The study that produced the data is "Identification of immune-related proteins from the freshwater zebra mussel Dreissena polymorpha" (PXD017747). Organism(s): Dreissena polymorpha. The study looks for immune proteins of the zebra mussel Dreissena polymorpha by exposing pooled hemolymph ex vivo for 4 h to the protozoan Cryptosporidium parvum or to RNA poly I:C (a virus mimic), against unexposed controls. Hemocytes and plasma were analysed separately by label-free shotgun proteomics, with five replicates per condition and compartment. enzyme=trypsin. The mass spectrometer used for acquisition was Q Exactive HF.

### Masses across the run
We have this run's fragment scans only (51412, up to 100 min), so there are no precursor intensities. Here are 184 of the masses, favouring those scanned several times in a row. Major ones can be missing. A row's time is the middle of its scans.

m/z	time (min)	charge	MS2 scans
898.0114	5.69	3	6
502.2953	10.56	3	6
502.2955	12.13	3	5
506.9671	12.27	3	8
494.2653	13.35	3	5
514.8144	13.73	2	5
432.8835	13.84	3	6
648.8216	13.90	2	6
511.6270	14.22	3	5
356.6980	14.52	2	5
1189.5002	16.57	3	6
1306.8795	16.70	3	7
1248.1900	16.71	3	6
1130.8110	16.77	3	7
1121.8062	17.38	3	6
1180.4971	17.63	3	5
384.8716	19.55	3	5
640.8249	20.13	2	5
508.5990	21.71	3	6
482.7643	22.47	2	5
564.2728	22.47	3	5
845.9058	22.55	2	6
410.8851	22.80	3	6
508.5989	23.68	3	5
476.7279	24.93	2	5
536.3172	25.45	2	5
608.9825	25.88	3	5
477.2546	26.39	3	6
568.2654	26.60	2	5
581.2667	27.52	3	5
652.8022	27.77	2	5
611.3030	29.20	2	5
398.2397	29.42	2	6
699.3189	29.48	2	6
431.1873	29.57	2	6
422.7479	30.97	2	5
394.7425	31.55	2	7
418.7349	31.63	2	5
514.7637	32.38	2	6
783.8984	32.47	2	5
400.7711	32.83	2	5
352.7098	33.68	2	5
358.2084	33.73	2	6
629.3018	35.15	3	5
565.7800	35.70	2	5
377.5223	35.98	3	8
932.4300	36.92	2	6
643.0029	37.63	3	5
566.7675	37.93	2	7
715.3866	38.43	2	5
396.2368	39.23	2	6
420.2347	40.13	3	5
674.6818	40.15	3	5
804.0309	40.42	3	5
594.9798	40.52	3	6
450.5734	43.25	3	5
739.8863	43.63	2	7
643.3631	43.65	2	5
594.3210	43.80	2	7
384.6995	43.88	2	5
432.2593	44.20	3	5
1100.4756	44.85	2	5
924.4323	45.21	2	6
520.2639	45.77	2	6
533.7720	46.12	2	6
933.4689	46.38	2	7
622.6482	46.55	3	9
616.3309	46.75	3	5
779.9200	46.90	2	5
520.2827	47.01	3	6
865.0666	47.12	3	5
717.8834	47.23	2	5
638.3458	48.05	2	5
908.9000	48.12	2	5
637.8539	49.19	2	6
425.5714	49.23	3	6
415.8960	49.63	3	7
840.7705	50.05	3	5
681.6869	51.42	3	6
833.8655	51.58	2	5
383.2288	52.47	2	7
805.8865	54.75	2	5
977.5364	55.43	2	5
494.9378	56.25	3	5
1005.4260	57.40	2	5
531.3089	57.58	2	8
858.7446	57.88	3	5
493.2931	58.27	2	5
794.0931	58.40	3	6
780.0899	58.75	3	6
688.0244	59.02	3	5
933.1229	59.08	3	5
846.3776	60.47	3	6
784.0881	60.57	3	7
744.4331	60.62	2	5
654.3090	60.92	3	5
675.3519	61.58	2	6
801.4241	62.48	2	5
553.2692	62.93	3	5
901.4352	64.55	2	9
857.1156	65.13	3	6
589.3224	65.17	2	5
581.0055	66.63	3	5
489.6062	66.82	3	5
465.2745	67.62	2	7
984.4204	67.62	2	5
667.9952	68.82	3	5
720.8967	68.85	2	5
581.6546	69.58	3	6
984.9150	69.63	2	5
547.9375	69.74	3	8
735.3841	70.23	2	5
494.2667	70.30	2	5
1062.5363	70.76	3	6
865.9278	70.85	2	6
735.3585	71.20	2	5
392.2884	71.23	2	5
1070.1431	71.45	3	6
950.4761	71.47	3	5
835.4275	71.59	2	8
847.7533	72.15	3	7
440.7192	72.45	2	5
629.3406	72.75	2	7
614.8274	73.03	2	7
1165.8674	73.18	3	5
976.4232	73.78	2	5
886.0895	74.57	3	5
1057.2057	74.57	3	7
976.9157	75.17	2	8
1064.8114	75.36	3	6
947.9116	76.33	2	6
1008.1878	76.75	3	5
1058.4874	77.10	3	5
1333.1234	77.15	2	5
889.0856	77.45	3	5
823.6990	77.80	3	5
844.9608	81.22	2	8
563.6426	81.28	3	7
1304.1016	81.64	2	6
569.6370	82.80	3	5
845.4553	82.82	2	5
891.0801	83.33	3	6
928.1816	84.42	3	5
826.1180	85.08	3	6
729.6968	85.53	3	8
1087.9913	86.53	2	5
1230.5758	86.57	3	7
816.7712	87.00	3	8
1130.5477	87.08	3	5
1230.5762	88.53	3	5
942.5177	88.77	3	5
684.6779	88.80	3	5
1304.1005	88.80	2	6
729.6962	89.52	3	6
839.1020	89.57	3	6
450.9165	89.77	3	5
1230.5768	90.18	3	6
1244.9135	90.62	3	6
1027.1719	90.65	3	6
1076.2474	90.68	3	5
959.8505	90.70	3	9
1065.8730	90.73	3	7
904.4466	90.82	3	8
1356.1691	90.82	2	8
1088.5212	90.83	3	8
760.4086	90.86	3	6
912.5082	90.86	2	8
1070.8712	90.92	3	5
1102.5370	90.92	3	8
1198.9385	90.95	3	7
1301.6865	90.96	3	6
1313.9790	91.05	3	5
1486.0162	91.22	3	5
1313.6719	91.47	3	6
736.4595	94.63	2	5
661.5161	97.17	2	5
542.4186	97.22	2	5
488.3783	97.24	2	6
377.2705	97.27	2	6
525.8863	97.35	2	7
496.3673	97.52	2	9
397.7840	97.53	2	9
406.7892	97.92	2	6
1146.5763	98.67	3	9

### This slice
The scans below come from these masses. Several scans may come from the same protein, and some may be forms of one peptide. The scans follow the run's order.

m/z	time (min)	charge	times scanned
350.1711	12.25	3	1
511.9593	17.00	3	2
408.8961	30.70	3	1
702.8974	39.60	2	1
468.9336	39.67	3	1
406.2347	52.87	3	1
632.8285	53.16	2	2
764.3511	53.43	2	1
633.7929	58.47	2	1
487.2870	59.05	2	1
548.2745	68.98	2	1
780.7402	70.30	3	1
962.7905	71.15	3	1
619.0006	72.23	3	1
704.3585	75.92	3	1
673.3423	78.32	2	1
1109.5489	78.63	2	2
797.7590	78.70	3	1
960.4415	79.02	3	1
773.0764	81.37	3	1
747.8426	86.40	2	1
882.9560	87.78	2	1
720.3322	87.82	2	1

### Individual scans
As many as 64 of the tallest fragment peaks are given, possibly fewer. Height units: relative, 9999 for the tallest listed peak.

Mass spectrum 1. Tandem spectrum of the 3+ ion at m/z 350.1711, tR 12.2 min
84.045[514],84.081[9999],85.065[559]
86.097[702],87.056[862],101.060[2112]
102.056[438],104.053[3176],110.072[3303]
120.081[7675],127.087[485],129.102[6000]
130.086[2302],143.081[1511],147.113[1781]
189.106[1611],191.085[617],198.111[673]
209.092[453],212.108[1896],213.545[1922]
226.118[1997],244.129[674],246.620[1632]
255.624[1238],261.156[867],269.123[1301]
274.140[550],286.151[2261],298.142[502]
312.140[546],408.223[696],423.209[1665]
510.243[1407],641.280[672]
Peaks accounted for:
147.113 y1 +K
261.156 y2 +N
408.223 y3 +F
286.151 b2 +ER
423.209 b3 +H
212.108 b3^2+
510.243 b4 +S
255.624 b4^2+
641.280 b5 +M
129.102 y1-H2O
130.086 y1-NH3
244.129 y2-NH3
269.123 b2-NH3
246.620 b4-H2O^2+
312.140 b5-H2O^2+
102.056 a1
84.045 immonium E-H2O
84.081 immonium K-NH3
87.056 immonium N
104.053 immonium M
110.072 immonium H
120.081 immonium F
First choice: ERHSMFNK
Estimated confidence: confident
From: Uncharacterized protein (DPMN_169963, A0A9D4DXH5)

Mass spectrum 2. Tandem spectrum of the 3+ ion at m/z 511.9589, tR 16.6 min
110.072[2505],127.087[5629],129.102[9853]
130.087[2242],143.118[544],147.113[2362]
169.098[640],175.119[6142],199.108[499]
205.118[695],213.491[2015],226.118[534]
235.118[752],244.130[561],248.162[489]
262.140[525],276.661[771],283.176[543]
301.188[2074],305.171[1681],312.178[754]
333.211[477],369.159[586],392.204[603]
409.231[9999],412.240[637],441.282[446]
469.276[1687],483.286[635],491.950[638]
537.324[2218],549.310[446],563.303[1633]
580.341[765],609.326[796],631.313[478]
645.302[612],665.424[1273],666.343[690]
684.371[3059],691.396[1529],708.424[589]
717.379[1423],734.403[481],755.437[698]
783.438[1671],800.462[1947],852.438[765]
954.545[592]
Peaks accounted for: no assignments
First choice: no confident match

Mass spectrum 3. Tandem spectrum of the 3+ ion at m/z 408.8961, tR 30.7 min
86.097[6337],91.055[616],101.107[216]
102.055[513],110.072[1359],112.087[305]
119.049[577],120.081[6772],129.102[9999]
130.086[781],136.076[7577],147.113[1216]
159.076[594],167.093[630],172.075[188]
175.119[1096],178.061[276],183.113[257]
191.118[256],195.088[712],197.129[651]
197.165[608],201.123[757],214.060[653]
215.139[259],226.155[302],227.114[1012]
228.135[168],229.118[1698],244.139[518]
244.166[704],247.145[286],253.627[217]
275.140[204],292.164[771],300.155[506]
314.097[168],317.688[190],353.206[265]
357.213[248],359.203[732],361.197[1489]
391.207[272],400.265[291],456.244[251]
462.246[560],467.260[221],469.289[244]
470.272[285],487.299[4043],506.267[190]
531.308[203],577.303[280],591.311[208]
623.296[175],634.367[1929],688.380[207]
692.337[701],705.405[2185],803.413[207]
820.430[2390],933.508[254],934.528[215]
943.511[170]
Peaks accounted for:
147.113 y1 +K
244.166 y2 +P
400.265 y3 +R
487.299 y4 +S
634.367 y5 +F
317.688 y5^2+
705.405 y6 +A
353.206 y6^2+
820.430 y7 +D
933.508 y8 +I
467.260 y8^2+
531.308 y9^2+ +K
292.164 b2 +YK
591.311 b5 +IDA
129.102 y1-H2O
130.086 y1-NH3
226.155 y2-H2O
469.289 y4-H2O
470.272 y4-NH3
688.380 y6-NH3
803.413 y7-NH3
275.140 b2-NH3
201.123 internal ID-CO
229.118 internal ID
244.139 internal SR
300.155 internal IDA
357.213 internal KID
391.207 internal FSR
462.246 internal AFSR
86.097 immonium L/I
101.107 immonium K
112.087 immonium R-NH3
120.081 immonium F
136.076 immonium Y
First choice: YKIDAFSRPK
Estimated confidence: confident
From: Uncharacterized protein (DPMN_113168, A0A9D4KHY8)

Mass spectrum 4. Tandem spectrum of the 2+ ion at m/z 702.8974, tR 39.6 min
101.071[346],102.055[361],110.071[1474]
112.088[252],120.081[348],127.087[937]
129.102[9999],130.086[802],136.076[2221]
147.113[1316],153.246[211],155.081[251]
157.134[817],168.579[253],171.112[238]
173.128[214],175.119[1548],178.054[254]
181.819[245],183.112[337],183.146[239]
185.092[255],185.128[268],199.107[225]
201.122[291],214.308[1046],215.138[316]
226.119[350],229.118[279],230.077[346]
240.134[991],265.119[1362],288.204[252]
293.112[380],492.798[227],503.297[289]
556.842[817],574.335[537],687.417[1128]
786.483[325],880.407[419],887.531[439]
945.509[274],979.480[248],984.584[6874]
Peaks accounted for:
175.119 y1 +R
288.204 y2 +I
503.297 y4 +SQ
574.335 y5 +A
687.417 y6 +L
786.483 y7 +V
887.531 y8 +T
984.584 y9 +P
492.798 y9^2+
556.842 y10^2+ +K
293.112 b2 +YE
265.119 a2
157.134 internal LA-CO
171.112 internal PT-CO
173.128 internal TV-CO
183.112 internal TV-H2O
185.128 internal LA
199.107 internal PT
201.122 internal TV
101.071 immonium Q
102.055 immonium E
112.088 immonium R-NH3
136.076 immonium Y
First choice: YEKPTVLASQIR
Estimated confidence: confident
From: Uncharacterized protein (DPMN_113168, A0A9D4KHY8)

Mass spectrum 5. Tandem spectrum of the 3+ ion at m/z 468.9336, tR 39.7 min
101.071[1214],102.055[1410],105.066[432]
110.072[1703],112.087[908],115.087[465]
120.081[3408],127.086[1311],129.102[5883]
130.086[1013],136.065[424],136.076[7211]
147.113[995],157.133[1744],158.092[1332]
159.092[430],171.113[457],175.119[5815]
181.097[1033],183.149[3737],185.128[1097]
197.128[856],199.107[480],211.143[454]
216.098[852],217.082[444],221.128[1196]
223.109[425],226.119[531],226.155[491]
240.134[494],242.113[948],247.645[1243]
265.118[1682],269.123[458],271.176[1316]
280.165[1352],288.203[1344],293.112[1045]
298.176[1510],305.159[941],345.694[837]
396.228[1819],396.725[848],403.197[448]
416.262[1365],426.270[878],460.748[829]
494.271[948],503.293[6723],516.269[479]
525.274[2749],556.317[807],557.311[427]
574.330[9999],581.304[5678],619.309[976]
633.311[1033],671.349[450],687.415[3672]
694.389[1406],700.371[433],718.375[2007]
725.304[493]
Same neutral mass as scan 4, at another charge and at about the same time. The peaks in common include that scan's b2, y1, y2, y4, y5 and y6.
Peaks accounted for:
175.119 y1 +R
288.203 y2 +I
416.262 y3 +Q
503.293 y4 +S
574.330 y5 +A
687.415 y6 +L
293.112 b2 +YE
619.309 b5 +KPT
718.375 b6 +V
158.092 y1-NH3
271.176 y2-NH3
556.317 y5-H2O
403.197 b3-H2O
700.371 b6-H2O
265.118 a2
157.133 internal LA-CO
171.113 internal PT-CO
181.097 internal PT-H2O
185.128 internal LA
199.107 internal PT
216.098 internal SQ
226.155 internal KP
280.165 internal PTV-H2O
298.176 internal PTV
426.270 internal KPTV
101.071 immonium Q
102.055 immonium E
112.087 immonium R-NH3
136.076 immonium Y
First choice: YEKPTVLASQIR
Estimated confidence: confident
From: Uncharacterized protein (DPMN_113168, A0A9D4KHY8)

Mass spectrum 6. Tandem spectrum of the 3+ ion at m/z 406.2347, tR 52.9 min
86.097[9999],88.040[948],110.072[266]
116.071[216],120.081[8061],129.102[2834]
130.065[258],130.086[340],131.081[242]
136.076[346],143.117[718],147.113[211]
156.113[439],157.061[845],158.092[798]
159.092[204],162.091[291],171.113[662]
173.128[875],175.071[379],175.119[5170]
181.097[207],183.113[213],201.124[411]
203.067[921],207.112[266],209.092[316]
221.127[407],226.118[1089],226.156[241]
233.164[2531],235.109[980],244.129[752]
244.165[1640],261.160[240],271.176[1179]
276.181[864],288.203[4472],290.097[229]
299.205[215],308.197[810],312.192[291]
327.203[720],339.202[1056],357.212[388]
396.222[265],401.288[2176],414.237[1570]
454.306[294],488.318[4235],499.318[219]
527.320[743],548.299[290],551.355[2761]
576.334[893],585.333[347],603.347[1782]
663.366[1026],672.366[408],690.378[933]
Peaks accounted for:
175.119 y1 +R
288.203 y2 +I
401.288 y3 +L
488.318 y4 +S
603.347 y5 +D
690.378 y6 +S
244.129 b2 +DK
357.212 b3 +L
414.237 b4 +G
527.320 b5 +I
158.092 y1-NH3
271.176 y2-NH3
585.333 y5-H2O
672.366 y6-H2O
226.118 b2-H2O
339.202 b3-H2O
396.222 b4-H2O
88.040 a1
143.117 internal LG-CO
171.113 internal LG
173.128 internal IS-CO
175.071 internal SD-CO
183.113 internal IS-H2O
201.124 internal IS
203.067 internal SD
290.097 internal SDS
299.205 internal KLG
86.097 immonium L/I
First choice: DKLGISDSLIR
Estimated confidence: confident
From: cystathionine gamma-lyase (DPMN_174791, A0A9D4E7T7)

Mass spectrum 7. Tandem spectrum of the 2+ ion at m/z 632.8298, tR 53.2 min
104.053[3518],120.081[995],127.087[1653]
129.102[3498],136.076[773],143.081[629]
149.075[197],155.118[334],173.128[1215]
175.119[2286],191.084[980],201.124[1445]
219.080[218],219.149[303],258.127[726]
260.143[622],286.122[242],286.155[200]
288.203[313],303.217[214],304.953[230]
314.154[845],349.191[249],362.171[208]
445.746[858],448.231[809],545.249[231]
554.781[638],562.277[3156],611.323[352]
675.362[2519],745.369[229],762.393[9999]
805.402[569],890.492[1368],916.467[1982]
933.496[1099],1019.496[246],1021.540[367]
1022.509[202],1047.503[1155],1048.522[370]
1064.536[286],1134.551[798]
Peaks accounted for: no assignments
First choice: no peptide assigned

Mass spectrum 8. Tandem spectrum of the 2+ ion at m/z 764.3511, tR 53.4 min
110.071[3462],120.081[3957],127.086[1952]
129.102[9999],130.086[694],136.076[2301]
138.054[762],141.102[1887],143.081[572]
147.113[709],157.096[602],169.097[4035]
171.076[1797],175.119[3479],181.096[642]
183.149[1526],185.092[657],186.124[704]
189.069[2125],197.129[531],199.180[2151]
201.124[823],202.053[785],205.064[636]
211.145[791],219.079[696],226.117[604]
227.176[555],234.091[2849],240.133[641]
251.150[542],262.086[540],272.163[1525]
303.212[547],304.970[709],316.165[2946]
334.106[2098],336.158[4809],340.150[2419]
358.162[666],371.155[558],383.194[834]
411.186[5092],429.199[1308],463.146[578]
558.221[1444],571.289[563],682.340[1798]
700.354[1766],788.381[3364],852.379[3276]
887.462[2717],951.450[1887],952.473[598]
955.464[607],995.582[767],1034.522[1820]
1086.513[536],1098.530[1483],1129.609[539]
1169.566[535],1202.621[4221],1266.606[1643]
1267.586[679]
Peaks accounted for:
175.119 y1 +R
852.379 y7
951.450 y8 +V
1098.530 y9 +F
1169.566 y10 +A
1266.606 y11 +P
262.086 b2 +C[Carbamidomethyl]T
887.462 y8-CH4SO
1034.522 y9-CH4SO
1202.621 y11-CH4SO
234.091 a2
120.081 immonium F
First choice: C[Carbamidomethyl]TPAFVSLM[Oxidation]ENSR
Estimated confidence: confident
From: Uncharacterized protein (DPMN_113168, A0A9D4KHY8)

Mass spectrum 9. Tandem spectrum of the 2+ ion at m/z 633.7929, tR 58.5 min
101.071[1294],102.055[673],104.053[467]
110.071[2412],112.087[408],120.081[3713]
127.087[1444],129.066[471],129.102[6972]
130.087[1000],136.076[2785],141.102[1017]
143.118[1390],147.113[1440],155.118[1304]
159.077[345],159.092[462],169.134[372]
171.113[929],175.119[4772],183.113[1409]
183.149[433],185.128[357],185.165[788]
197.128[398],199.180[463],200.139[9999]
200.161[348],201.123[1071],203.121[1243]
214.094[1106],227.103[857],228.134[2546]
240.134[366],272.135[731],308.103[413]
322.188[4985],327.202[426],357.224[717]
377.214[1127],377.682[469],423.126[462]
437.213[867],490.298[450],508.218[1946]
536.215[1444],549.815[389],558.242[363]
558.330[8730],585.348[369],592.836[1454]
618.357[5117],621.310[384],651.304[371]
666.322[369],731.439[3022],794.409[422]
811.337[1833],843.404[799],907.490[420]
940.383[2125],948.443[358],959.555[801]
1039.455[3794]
Peaks accounted for:
175.119 y1 +R
322.188 y2 +F
437.213 y3 +D
651.304 y5 +VD
811.337 y6 +C[Carbamidomethyl]
940.383 y7 +E
1039.455 y8 +V
228.134 b2 +NI
327.202 b3 +V
200.139 a2
102.055 immonium E
112.087 immonium R-NH3
120.081 immonium F
First choice: NIVEC[Carbamidomethyl]VDDFR
Estimated confidence: confident
From: DDHD domain-containing protein (DPMN_034193, A0A9D4M858)

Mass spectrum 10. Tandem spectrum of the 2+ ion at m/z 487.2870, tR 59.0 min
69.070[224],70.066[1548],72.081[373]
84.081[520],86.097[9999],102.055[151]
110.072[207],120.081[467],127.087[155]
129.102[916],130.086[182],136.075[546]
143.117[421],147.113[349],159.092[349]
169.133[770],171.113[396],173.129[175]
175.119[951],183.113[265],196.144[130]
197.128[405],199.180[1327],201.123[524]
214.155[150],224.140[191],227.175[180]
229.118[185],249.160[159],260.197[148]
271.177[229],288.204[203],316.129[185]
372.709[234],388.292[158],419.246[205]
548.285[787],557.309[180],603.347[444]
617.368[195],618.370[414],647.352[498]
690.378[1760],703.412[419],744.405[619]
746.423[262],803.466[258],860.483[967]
Against scan 6, this peptide measures about 243.12 Da lighter. Shared peaks include scan 6's y1, y2, y5 and y6. Shifted by that mass: that scan's b4 to 171.113 (b2 here).
Peaks accounted for:
175.119 y1 +R
288.204 y2 +I
603.347 y5 +DSL
690.378 y6 +S
803.466 y7 +I
860.483 y8 +G
171.113 b2 +LG
271.177 y2-NH3
143.117 a2
173.129 internal IS-CO
183.113 internal IS-H2O
199.180 internal LI-CO
201.123 internal IS
227.175 internal LI
86.097 immonium L/I
First choice: LGISDSLIR
Estimated confidence: confident
From: cystathionine gamma-lyase (DPMN_174791, A0A9D4E7T7)

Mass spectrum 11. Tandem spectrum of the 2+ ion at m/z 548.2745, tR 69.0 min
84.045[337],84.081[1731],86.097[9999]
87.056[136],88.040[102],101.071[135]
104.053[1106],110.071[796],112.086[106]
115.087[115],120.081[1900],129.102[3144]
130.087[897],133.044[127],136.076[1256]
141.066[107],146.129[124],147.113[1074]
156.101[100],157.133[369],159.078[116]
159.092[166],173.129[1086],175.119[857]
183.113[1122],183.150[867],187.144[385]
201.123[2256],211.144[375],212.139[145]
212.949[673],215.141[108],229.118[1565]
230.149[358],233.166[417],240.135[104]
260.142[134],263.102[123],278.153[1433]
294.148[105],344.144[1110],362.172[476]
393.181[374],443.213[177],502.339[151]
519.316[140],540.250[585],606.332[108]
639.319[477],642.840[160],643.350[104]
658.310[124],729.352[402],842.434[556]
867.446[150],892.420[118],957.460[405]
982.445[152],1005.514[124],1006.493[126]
Peaks accounted for:
147.113 y1 +K
278.153 y2 +M
393.181 y3 +D
540.250 y4 +F
639.319 y5 +V
982.445 y8 +DDI
229.118 b2 +LD
344.144 b3 +D
129.102 y1-H2O
130.087 y1-NH3
260.142 y2-H2O
201.123 a2
263.102 internal FD
362.172 internal VFD
443.213 internal DDIV
84.081 immonium K-NH3
86.097 immonium L/I
88.040 immonium D
104.053 immonium M
120.081 immonium F
First choice: LDDIVFDMK
Estimated confidence: confident
From: Fibrinogen C-terminal domain-containing protein (DPMN_177885, A0A9D4EDV8)

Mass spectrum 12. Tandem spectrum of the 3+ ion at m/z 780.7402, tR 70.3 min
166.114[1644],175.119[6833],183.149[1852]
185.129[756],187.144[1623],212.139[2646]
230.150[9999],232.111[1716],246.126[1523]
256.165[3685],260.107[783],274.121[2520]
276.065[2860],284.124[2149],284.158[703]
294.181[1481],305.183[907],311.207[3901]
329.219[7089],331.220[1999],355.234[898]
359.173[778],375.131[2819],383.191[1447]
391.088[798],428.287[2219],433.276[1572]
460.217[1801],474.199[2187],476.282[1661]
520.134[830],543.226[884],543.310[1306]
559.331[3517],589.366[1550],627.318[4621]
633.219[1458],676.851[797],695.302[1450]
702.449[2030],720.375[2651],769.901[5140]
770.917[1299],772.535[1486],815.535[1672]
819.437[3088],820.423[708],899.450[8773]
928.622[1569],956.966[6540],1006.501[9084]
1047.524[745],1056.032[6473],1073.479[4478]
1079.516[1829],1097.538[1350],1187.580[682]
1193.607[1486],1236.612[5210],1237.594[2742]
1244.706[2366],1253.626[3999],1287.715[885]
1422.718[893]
Peaks accounted for:
175.119 y1 +R
331.220 y2 +R
166.114 y2^2+
559.331 y4 +VE
1253.626 y10
627.318 y10^2+
676.851 y11^2+ +V
769.901 y13^2+ +VS
819.437 y14^2+ +V
899.450 y15^2+ +C[Carbamidomethyl]
956.966 y16^2+ +D
1006.501 y17^2+ +V
1056.032 y18^2+ +V
230.150 b2 +TK
329.219 b3 +V
428.287 b4 +V
543.310 b5 +D
1236.612 y10-NH3
1047.524 y18-NH3^2+
212.139 b2-H2O
311.207 b3-H2O
232.111 internal C[Carbamidomethyl]V-CO
260.107 internal C[Carbamidomethyl]V
276.065 internal DC[Carbamidomethyl]
359.173 internal C[Carbamidomethyl]VV
375.131 internal VDC[Carbamidomethyl]
474.199 internal VVDC[Carbamidomethyl]
695.302 internal PSFFTD
First choice: TKVVDC[Carbamidomethyl]VVSVPSFFTDVERR
Estimated confidence: confident
From: Uncharacterized protein (DPMN_113168, A0A9D4KHY8)

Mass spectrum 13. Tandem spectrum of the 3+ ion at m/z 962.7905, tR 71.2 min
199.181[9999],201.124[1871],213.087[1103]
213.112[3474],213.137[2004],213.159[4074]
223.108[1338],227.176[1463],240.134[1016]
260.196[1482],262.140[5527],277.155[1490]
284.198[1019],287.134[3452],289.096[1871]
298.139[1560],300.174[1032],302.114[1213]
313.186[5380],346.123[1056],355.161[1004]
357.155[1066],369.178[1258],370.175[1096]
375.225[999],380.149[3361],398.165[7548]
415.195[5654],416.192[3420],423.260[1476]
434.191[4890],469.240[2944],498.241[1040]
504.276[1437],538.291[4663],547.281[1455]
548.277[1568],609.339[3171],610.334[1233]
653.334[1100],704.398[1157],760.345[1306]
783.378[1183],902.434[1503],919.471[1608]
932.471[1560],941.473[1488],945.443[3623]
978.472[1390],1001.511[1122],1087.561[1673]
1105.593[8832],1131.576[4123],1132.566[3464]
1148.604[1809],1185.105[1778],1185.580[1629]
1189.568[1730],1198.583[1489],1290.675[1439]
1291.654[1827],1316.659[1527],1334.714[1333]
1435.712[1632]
Peaks accounted for:
262.140 y2 +DK
375.225 y3 +I
538.291 y4 +Y
504.276 y8^2+
1435.712 y12
978.472 y16^2+
227.176 b2 +LL
284.198 b3 +G
199.181 a2
First choice: LLGDTEDWLYDEGENQNKQVYIDK via the M+1 peak
Estimated confidence: fairly confident
From: Uncharacterized protein (DPMN_113168, A0A9D4KHY8)

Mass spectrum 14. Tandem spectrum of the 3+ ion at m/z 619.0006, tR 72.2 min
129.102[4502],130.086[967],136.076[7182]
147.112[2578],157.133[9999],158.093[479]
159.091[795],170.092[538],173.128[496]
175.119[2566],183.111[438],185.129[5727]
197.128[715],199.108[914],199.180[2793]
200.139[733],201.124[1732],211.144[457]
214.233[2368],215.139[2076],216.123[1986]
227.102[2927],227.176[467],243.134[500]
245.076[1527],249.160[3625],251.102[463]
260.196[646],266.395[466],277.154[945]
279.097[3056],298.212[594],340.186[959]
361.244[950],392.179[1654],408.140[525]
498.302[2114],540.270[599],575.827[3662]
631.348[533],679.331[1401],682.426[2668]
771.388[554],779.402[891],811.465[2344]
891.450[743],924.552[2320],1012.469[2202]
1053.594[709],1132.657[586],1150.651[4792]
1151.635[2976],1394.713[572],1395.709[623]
Peaks accounted for:
147.112 y1 +K
260.196 y2 +L
361.244 y3 +T
498.302 y4 +H
682.426 y6 +AL
811.465 y7 +E
924.552 y8 +L
1053.594 y9 +E
1150.651 y10 +P
575.827 y10^2+
1394.713 y12 +DE
779.402 y13^2+ +Y
185.129 b2 +AL
298.212 b3 +L
129.102 y1-H2O
130.086 y1-NH3
631.348 y11-H2O^2+
157.133 a2
197.128 internal TL-H2O
199.108 internal EP-CO
199.180 internal LL-CO
215.139 internal TL
227.102 internal EP
227.176 internal LL
243.134 internal EL
245.076 internal DE
249.160 internal LY-CO
251.102 internal YD-CO
277.154 internal LY
279.097 internal YD
340.186 internal PEL
392.179 internal LYD
408.140 internal YDE
540.270 internal PELEA
136.076 immonium Y
1395.709 y12 isotope
First choice: ALLYDEPELEALHTLK
Estimated confidence: confident
From: TIR domain-containing protein (DPMN_107777, A0A9D4QKA0)

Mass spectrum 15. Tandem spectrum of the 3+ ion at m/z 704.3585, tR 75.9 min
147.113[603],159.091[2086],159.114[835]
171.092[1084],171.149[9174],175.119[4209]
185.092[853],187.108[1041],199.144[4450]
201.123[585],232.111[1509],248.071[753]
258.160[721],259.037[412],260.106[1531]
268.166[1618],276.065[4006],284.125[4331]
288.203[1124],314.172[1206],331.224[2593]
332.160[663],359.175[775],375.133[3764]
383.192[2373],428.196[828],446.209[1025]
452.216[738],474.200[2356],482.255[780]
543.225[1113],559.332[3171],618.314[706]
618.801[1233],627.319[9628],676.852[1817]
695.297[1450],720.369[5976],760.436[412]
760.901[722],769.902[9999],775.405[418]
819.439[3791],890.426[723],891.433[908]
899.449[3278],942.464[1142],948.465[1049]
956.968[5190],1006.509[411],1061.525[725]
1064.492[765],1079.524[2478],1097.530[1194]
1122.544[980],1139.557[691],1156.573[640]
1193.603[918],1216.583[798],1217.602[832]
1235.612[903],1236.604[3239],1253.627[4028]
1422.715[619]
Relative to scan 12, this peptide measures about 229.15 Da lighter. The peaks in common include scan 12's y10, y10^2+, y11^2+, y13^2+, y14^2+, y15^2+, y16^2+ and y17^2+. Moved by the same mass: scan 12's b4 to 199.144 (b2 here), b5 to 314.172 (b3 here).
Peaks accounted for:
175.119 y1 +R
331.224 y2 +R
559.332 y4 +VE
775.405 y6 +TD
1156.573 y9 +SFF
1253.627 y10 +P
627.319 y10^2+
676.852 y11^2+ +V
720.369 y12^2+ +S
769.902 y13^2+ +V
819.439 y14^2+ +V
899.449 y15^2+ +C[Carbamidomethyl]
956.968 y16^2+ +D
1006.509 y17^2+ +V
199.144 b2 +VV
314.172 b3 +D
474.200 b4 +C[Carbamidomethyl]
1139.557 y9-NH3
1235.612 y10-H2O
1236.604 y10-NH3
618.314 y10-H2O^2+
618.801 y10-NH3^2+
1422.715 y12-NH3
760.901 y13-H2O^2+
948.465 y16-NH3^2+
171.149 a2
446.209 a4
159.114 internal VS-CO
185.092 internal PS
187.108 internal VS
232.111 internal C[Carbamidomethyl]V-CO
248.071 internal DC[Carbamidomethyl]-CO
260.106 internal C[Carbamidomethyl]V
276.065 internal DC[Carbamidomethyl]
332.160 internal PSF
359.175 internal C[Carbamidomethyl]VV
375.133 internal VDC[Carbamidomethyl]
First choice: VVDC[Carbamidomethyl]VVSVPSFFTDVERR
Estimated confidence: confident
From: Uncharacterized protein (DPMN_113168, A0A9D4KHY8)

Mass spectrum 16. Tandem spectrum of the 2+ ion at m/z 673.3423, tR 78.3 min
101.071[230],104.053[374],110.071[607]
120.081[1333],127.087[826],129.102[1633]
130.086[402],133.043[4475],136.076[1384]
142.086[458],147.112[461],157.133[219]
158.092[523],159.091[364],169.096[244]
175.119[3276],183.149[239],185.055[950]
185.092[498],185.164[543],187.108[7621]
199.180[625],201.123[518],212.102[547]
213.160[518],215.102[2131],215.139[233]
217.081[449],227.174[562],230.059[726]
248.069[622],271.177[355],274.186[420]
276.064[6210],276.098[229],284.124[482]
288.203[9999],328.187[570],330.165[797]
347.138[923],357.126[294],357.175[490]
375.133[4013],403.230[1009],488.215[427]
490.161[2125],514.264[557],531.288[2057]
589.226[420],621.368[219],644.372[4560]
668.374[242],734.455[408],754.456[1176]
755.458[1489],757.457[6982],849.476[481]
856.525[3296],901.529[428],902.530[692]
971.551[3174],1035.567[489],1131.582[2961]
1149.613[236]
Peaks accounted for:
175.119 y1 +R
288.203 y2 +I
403.230 y3 +D
531.288 y4 +Q
644.372 y5 +L
757.457 y6 +L
856.525 y7 +V
971.551 y8 +D
1131.582 y9 +C[Carbamidomethyl]
215.102 b2 +DV
375.133 b3 +C[Carbamidomethyl]
490.161 b4 +D
589.226 b5 +V
158.092 y1-NH3
271.177 y2-NH3
514.264 y4-NH3
357.126 b3-H2O
187.108 a2
347.138 a3
185.164 internal VL-CO
199.180 internal LL-CO
213.160 internal VL
227.174 internal LL
248.069 internal C[Carbamidomethyl]D-CO
276.064 internal C[Carbamidomethyl]D
328.187 internal DVL
357.175 internal LQD
488.215 internal C[Carbamidomethyl]DVL
101.071 immonium Q
133.043 immonium C(cam)
First choice: DVC[Carbamidomethyl]DVLLQDIR
Estimated confidence: confident
From: Uncharacterized protein (DPMN_169963, A0A9D4DXH5)

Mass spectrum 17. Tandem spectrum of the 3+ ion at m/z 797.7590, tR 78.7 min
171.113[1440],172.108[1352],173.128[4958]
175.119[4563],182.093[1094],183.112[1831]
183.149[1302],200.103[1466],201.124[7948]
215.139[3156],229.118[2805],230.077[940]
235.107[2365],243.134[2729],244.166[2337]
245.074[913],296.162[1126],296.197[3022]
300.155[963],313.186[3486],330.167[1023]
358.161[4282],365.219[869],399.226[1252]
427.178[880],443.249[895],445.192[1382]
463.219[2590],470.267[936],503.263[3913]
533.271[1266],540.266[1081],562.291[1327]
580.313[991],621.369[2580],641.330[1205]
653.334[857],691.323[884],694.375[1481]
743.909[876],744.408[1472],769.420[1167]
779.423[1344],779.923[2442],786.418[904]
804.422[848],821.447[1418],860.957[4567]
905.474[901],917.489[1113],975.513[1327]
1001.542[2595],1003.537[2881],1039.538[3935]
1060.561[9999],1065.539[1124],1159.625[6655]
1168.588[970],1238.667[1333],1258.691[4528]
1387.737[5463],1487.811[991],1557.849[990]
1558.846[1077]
Peaks accounted for:
503.263 y4
1003.537 y9
1060.561 y10 +G
1159.625 y11 +V
580.313 y11^2+
1258.691 y12 +V
1387.737 y13 +E
694.375 y13^2+
743.909 y14^2+ +V
1557.849 y15 +A
779.423 y15^2+
860.957 y16^2+ +Y
917.489 y17^2+ +I
1039.538 y19^2+ +ED
201.124 b2 +LS
443.249 b4 +LE
905.474 b8
183.112 b2-H2O
296.197 b3-H2O
540.266 b5-H2O
173.128 a2
171.113 internal AV
215.139 internal LE-CO
229.118 internal DI
235.107 internal YA
243.134 internal LE
300.155 internal AVE
313.186 internal VVGG
330.167 internal SLE
358.161 internal LED
399.226 internal AVEV
445.192 internal SLED
463.219 internal DIYA
744.408 y14^2+ isotope
779.923 y15^2+ isotope
1558.846 y15 isotope
First choice: LSLEDIYAVEVVGGSSRLPC[Carbamidomethyl]VK
Estimated confidence: confident
From: Uncharacterized protein (DPMN_113168, A0A9D4KHY8)

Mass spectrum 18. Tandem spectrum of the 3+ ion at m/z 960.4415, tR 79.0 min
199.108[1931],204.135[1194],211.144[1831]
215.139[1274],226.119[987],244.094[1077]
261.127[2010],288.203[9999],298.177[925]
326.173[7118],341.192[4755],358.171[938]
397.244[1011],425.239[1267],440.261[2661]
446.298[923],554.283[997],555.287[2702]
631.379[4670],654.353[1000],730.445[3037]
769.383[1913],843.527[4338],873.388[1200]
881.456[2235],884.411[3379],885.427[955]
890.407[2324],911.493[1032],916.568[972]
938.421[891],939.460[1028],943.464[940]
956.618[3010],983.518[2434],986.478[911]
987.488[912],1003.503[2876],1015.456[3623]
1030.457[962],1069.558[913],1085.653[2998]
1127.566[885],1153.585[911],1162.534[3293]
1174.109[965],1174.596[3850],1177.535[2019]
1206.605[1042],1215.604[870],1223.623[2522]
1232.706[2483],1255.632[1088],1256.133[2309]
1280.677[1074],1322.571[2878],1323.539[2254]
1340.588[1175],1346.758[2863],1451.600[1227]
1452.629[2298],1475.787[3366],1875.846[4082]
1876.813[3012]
Peaks accounted for:
204.135 y2 +GK
341.192 y3 +H
440.261 y4 +V
555.287 y5 +D
654.353 y6 +V
769.383 y7 +D
884.411 y8 +D
1015.456 y9 +M
1162.534 y10 +F
1322.571 y11 +C[Carbamidomethyl]
1451.600 y12 +E
1875.846 y16
938.421 y16^2+
261.127 b2 +LM[Oxidation]
890.407 b8
1003.503 b9 +I
873.388 b8-NH3
986.478 b9-NH3
326.173 internal PLD
358.171 internal TQQ
425.239 internal PLDV
554.283 internal PLDVE
987.488 b9-NH3 isotope
First choice: LM[Oxidation]SANTQQIPLDVEC[Carbamidomethyl]FMDDVDVHGK via the M+1 peak
Estimated confidence: confident
From: Uncharacterized protein (DPMN_113168, A0A9D4KHY8)

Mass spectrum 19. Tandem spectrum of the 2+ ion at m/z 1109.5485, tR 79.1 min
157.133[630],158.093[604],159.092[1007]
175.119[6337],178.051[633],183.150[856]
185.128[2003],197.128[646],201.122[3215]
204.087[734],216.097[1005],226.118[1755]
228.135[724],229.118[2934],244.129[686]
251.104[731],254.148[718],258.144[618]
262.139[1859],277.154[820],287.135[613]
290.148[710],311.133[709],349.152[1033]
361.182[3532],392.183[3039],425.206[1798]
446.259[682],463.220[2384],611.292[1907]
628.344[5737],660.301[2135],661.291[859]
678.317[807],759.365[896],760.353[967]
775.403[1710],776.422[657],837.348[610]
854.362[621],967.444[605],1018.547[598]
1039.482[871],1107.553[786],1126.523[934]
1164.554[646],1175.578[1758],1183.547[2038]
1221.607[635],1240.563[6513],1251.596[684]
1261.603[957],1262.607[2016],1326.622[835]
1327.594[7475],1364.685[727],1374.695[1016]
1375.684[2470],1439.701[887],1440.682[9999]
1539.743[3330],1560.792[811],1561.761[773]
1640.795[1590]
Peaks accounted for: no assignments
First choice: none found

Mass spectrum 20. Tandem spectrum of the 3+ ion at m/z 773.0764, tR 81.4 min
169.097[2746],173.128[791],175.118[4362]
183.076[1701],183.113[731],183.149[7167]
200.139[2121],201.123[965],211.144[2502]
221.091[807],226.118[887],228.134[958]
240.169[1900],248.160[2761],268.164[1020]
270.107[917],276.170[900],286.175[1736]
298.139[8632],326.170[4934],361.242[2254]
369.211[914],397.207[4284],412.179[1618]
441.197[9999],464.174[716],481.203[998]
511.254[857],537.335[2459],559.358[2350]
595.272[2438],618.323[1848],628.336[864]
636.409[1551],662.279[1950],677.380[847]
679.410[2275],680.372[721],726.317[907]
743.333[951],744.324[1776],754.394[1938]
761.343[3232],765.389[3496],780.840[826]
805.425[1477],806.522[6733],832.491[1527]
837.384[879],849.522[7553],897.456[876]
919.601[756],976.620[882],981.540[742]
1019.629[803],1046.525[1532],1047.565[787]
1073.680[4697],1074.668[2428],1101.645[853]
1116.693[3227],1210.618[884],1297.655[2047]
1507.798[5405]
Peaks accounted for: no assignments
First choice: none found

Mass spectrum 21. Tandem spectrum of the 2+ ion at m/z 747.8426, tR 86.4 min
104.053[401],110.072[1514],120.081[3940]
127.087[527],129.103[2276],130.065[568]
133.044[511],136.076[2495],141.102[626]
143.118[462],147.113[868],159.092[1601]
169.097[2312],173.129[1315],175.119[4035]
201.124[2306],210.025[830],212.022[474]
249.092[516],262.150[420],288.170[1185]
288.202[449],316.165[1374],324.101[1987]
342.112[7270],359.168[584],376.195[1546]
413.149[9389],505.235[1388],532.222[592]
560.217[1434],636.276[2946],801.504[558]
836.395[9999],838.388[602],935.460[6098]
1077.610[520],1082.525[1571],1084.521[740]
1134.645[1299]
Peaks accounted for:
175.119 y1 +R
262.150 y2 +S
376.195 y3 +N
505.235 y4 +E
636.276 y5 +M
836.395 y7 +SL
935.460 y8 +V
1082.525 y9 +F
342.112 b3 +C[Pyro-carbamidomethyl]TP
413.149 b4 +A
560.217 b5 +F
359.168 y3-NH3
324.101 b3-H2O
532.222 a5
141.102 internal PA-CO
169.097 internal PA
173.129 internal SL-CO
201.124 internal SL
316.165 internal PAF
104.053 immonium M
120.081 immonium F
First choice: C[Pyro-carbamidomethyl]TPAFVSLMENSR
Estimated confidence: leaning
From: Uncharacterized protein (DPMN_113168, A0A9D4KHY8), if the peptide is right

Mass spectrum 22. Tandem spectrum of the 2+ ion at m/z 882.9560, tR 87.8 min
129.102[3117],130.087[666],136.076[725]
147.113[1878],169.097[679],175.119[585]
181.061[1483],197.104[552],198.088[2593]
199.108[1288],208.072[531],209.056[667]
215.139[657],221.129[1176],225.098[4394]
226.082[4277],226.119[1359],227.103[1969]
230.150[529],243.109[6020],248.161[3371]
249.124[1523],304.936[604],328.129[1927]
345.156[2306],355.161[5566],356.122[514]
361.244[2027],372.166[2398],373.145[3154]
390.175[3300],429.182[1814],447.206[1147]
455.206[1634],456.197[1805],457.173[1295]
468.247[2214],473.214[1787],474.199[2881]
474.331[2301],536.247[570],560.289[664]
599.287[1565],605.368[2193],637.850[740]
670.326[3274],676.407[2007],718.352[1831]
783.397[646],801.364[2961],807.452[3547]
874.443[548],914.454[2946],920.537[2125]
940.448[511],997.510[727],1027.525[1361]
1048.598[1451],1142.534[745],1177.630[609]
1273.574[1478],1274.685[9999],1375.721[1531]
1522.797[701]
Peaks accounted for:
147.113 y1 +K
248.161 y2 +T
361.244 y3 +L
474.331 y4 +L
605.368 y5 +M
676.407 y6 +A
807.452 y7 +M
920.537 y8 +I
1048.598 y9 +Q
1177.630 y10 +E
1274.685 y11 +P
637.850 y11^2+
1375.721 y12 +T
1522.797 y13 +F
243.109 b2 +QN
390.175 b3 +F
129.102 y1-H2O
130.087 y1-NH3
230.150 y2-H2O
225.098 b2-H2O
226.082 b2-NH3
372.166 b3-H2O
373.145 b3-NH3
473.214 b4-H2O
474.199 b4-NH3
940.448 b8-H2O
1142.534 b10-H2O
1273.574 b11-H2O
874.443 precursor-NH3^2+
199.108 internal TP
215.139 internal LT
221.129 internal FT-CO
227.103 internal PE
249.124 internal FT
355.161 internal PEQ
468.247 internal PEQI
599.287 internal PEQIM
670.326 internal PEQIMA
First choice: QNFTPEQIMAMLLTK
Estimated confidence: confident
From: Uncharacterized protein (DPMN_113168, A0A9D4KHY8)

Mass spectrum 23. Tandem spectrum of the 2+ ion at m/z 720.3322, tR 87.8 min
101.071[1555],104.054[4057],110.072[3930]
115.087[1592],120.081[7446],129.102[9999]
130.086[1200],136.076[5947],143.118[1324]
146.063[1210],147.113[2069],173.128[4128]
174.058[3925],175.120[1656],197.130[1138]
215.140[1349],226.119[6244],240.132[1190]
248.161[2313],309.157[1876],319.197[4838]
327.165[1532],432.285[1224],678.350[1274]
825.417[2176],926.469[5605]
Peaks accounted for:
147.113 y1 +K
248.161 y2 +T
319.197 y3 +A
432.285 y4 +I
678.350 y6 +MD
825.417 y7 +F
926.469 y8 +T
174.058 b1 +[Acetyl]-M
129.102 y1-H2O
130.086 y1-NH3
146.063 a1
226.119 internal PQ
309.157 internal PQT-H2O
327.165 internal PQT
101.071 immonium Q
104.054 immonium M
120.081 immonium F
First choice: [Acetyl]-MDPQTFMDIATK
Estimated confidence: confident
From: Trimeric intracellular cation channel type B (DPMN_091270, A0A9D4KZ89)

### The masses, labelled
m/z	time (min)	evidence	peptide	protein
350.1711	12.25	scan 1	ERHSMFNK	Uncharacterized protein (A0A9D4DXH5)
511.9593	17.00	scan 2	no label	-
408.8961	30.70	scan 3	YKIDAFSRPK	Uncharacterized protein (A0A9D4KHY8)
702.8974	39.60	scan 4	YEKPTVLASQIR	Uncharacterized protein (A0A9D4KHY8)
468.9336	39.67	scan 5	YEKPTVLASQIR	Uncharacterized protein (A0A9D4KHY8)
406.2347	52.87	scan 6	DKLGISDSLIR	cystathionine gamma-lyase (A0A9D4E7T7)
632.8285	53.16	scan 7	no label	-
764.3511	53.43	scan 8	C[Carbamidomethyl]TPAFVSLM[Oxidation]ENSR	Uncharacterized protein (A0A9D4KHY8)
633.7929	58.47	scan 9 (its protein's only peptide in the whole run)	NIVEC[Carbamidomethyl]VDDFR	DDHD domain-containing protein (A0A9D4M858) (rests on one peptide)
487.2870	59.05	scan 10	LGISDSLIR	cystathionine gamma-lyase (A0A9D4E7T7)
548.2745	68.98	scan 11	LDDIVFDMK	Fibrinogen C-terminal domain-containing protein (A0A9D4EDV8)
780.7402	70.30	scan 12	TKVVDC[Carbamidomethyl]VVSVPSFFTDVERR	Uncharacterized protein (A0A9D4KHY8)
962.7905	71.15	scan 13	LLGDTEDWLYDEGENQNKQVYIDK via the M+1 peak	Uncharacterized protein (A0A9D4KHY8)
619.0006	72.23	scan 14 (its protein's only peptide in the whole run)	ALLYDEPELEALHTLK	TIR domain-containing protein (A0A9D4QKA0) (rests on one peptide)
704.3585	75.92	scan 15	VVDC[Carbamidomethyl]VVSVPSFFTDVERR	Uncharacterized protein (A0A9D4KHY8)
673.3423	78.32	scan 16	DVC[Carbamidomethyl]DVLLQDIR	Uncharacterized protein (A0A9D4DXH5)
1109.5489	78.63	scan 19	no label	-
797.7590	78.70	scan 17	LSLEDIYAVEVVGGSSRLPC[Carbamidomethyl]VK	Uncharacterized protein (A0A9D4KHY8)
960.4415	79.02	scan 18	LM[Oxidation]SANTQQIPLDVEC[Carbamidomethyl]FMDDVDVHGK via the M+1 peak	Uncharacterized protein (A0A9D4KHY8)
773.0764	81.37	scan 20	no label	-
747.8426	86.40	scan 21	C[Pyro-carbamidomethyl]TPAFVSLMENSR (uncertain)	Uncharacterized protein (A0A9D4KHY8), if the peptide is right
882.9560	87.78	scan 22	QNFTPEQIMAMLLTK	Uncharacterized protein (A0A9D4KHY8)
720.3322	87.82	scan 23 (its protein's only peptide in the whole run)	[Acetyl]-MDPQTFMDIATK	Trimeric intracellular cation channel type B (A0A9D4KZ89) (rests on one peptide)

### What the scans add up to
- Scans 1 and 16: 2 peptides of Uncharacterized protein (DPMN_169963, A0A9D4DXH5). These scans cover residues 58-65 and 87-97 of its 158 residues.
- Scans 3, 4, 5, 8, 12, 13, 15, 17, 18 and 22: 9 peptides of Uncharacterized protein (DPMN_113168, A0A9D4KHY8). These scans cover residues 34-46, 112-126, 137-156, 254-263, 278-302, 332-353, 666-689 and 773-784 of its 855 residues. Scan 21 may belong here too.
- Scans 6 and 10: 2 peptides of cystathionine gamma-lyase (DPMN_174791, A0A9D4E7T7). These scans cover residues 359-369 of its 395 residues.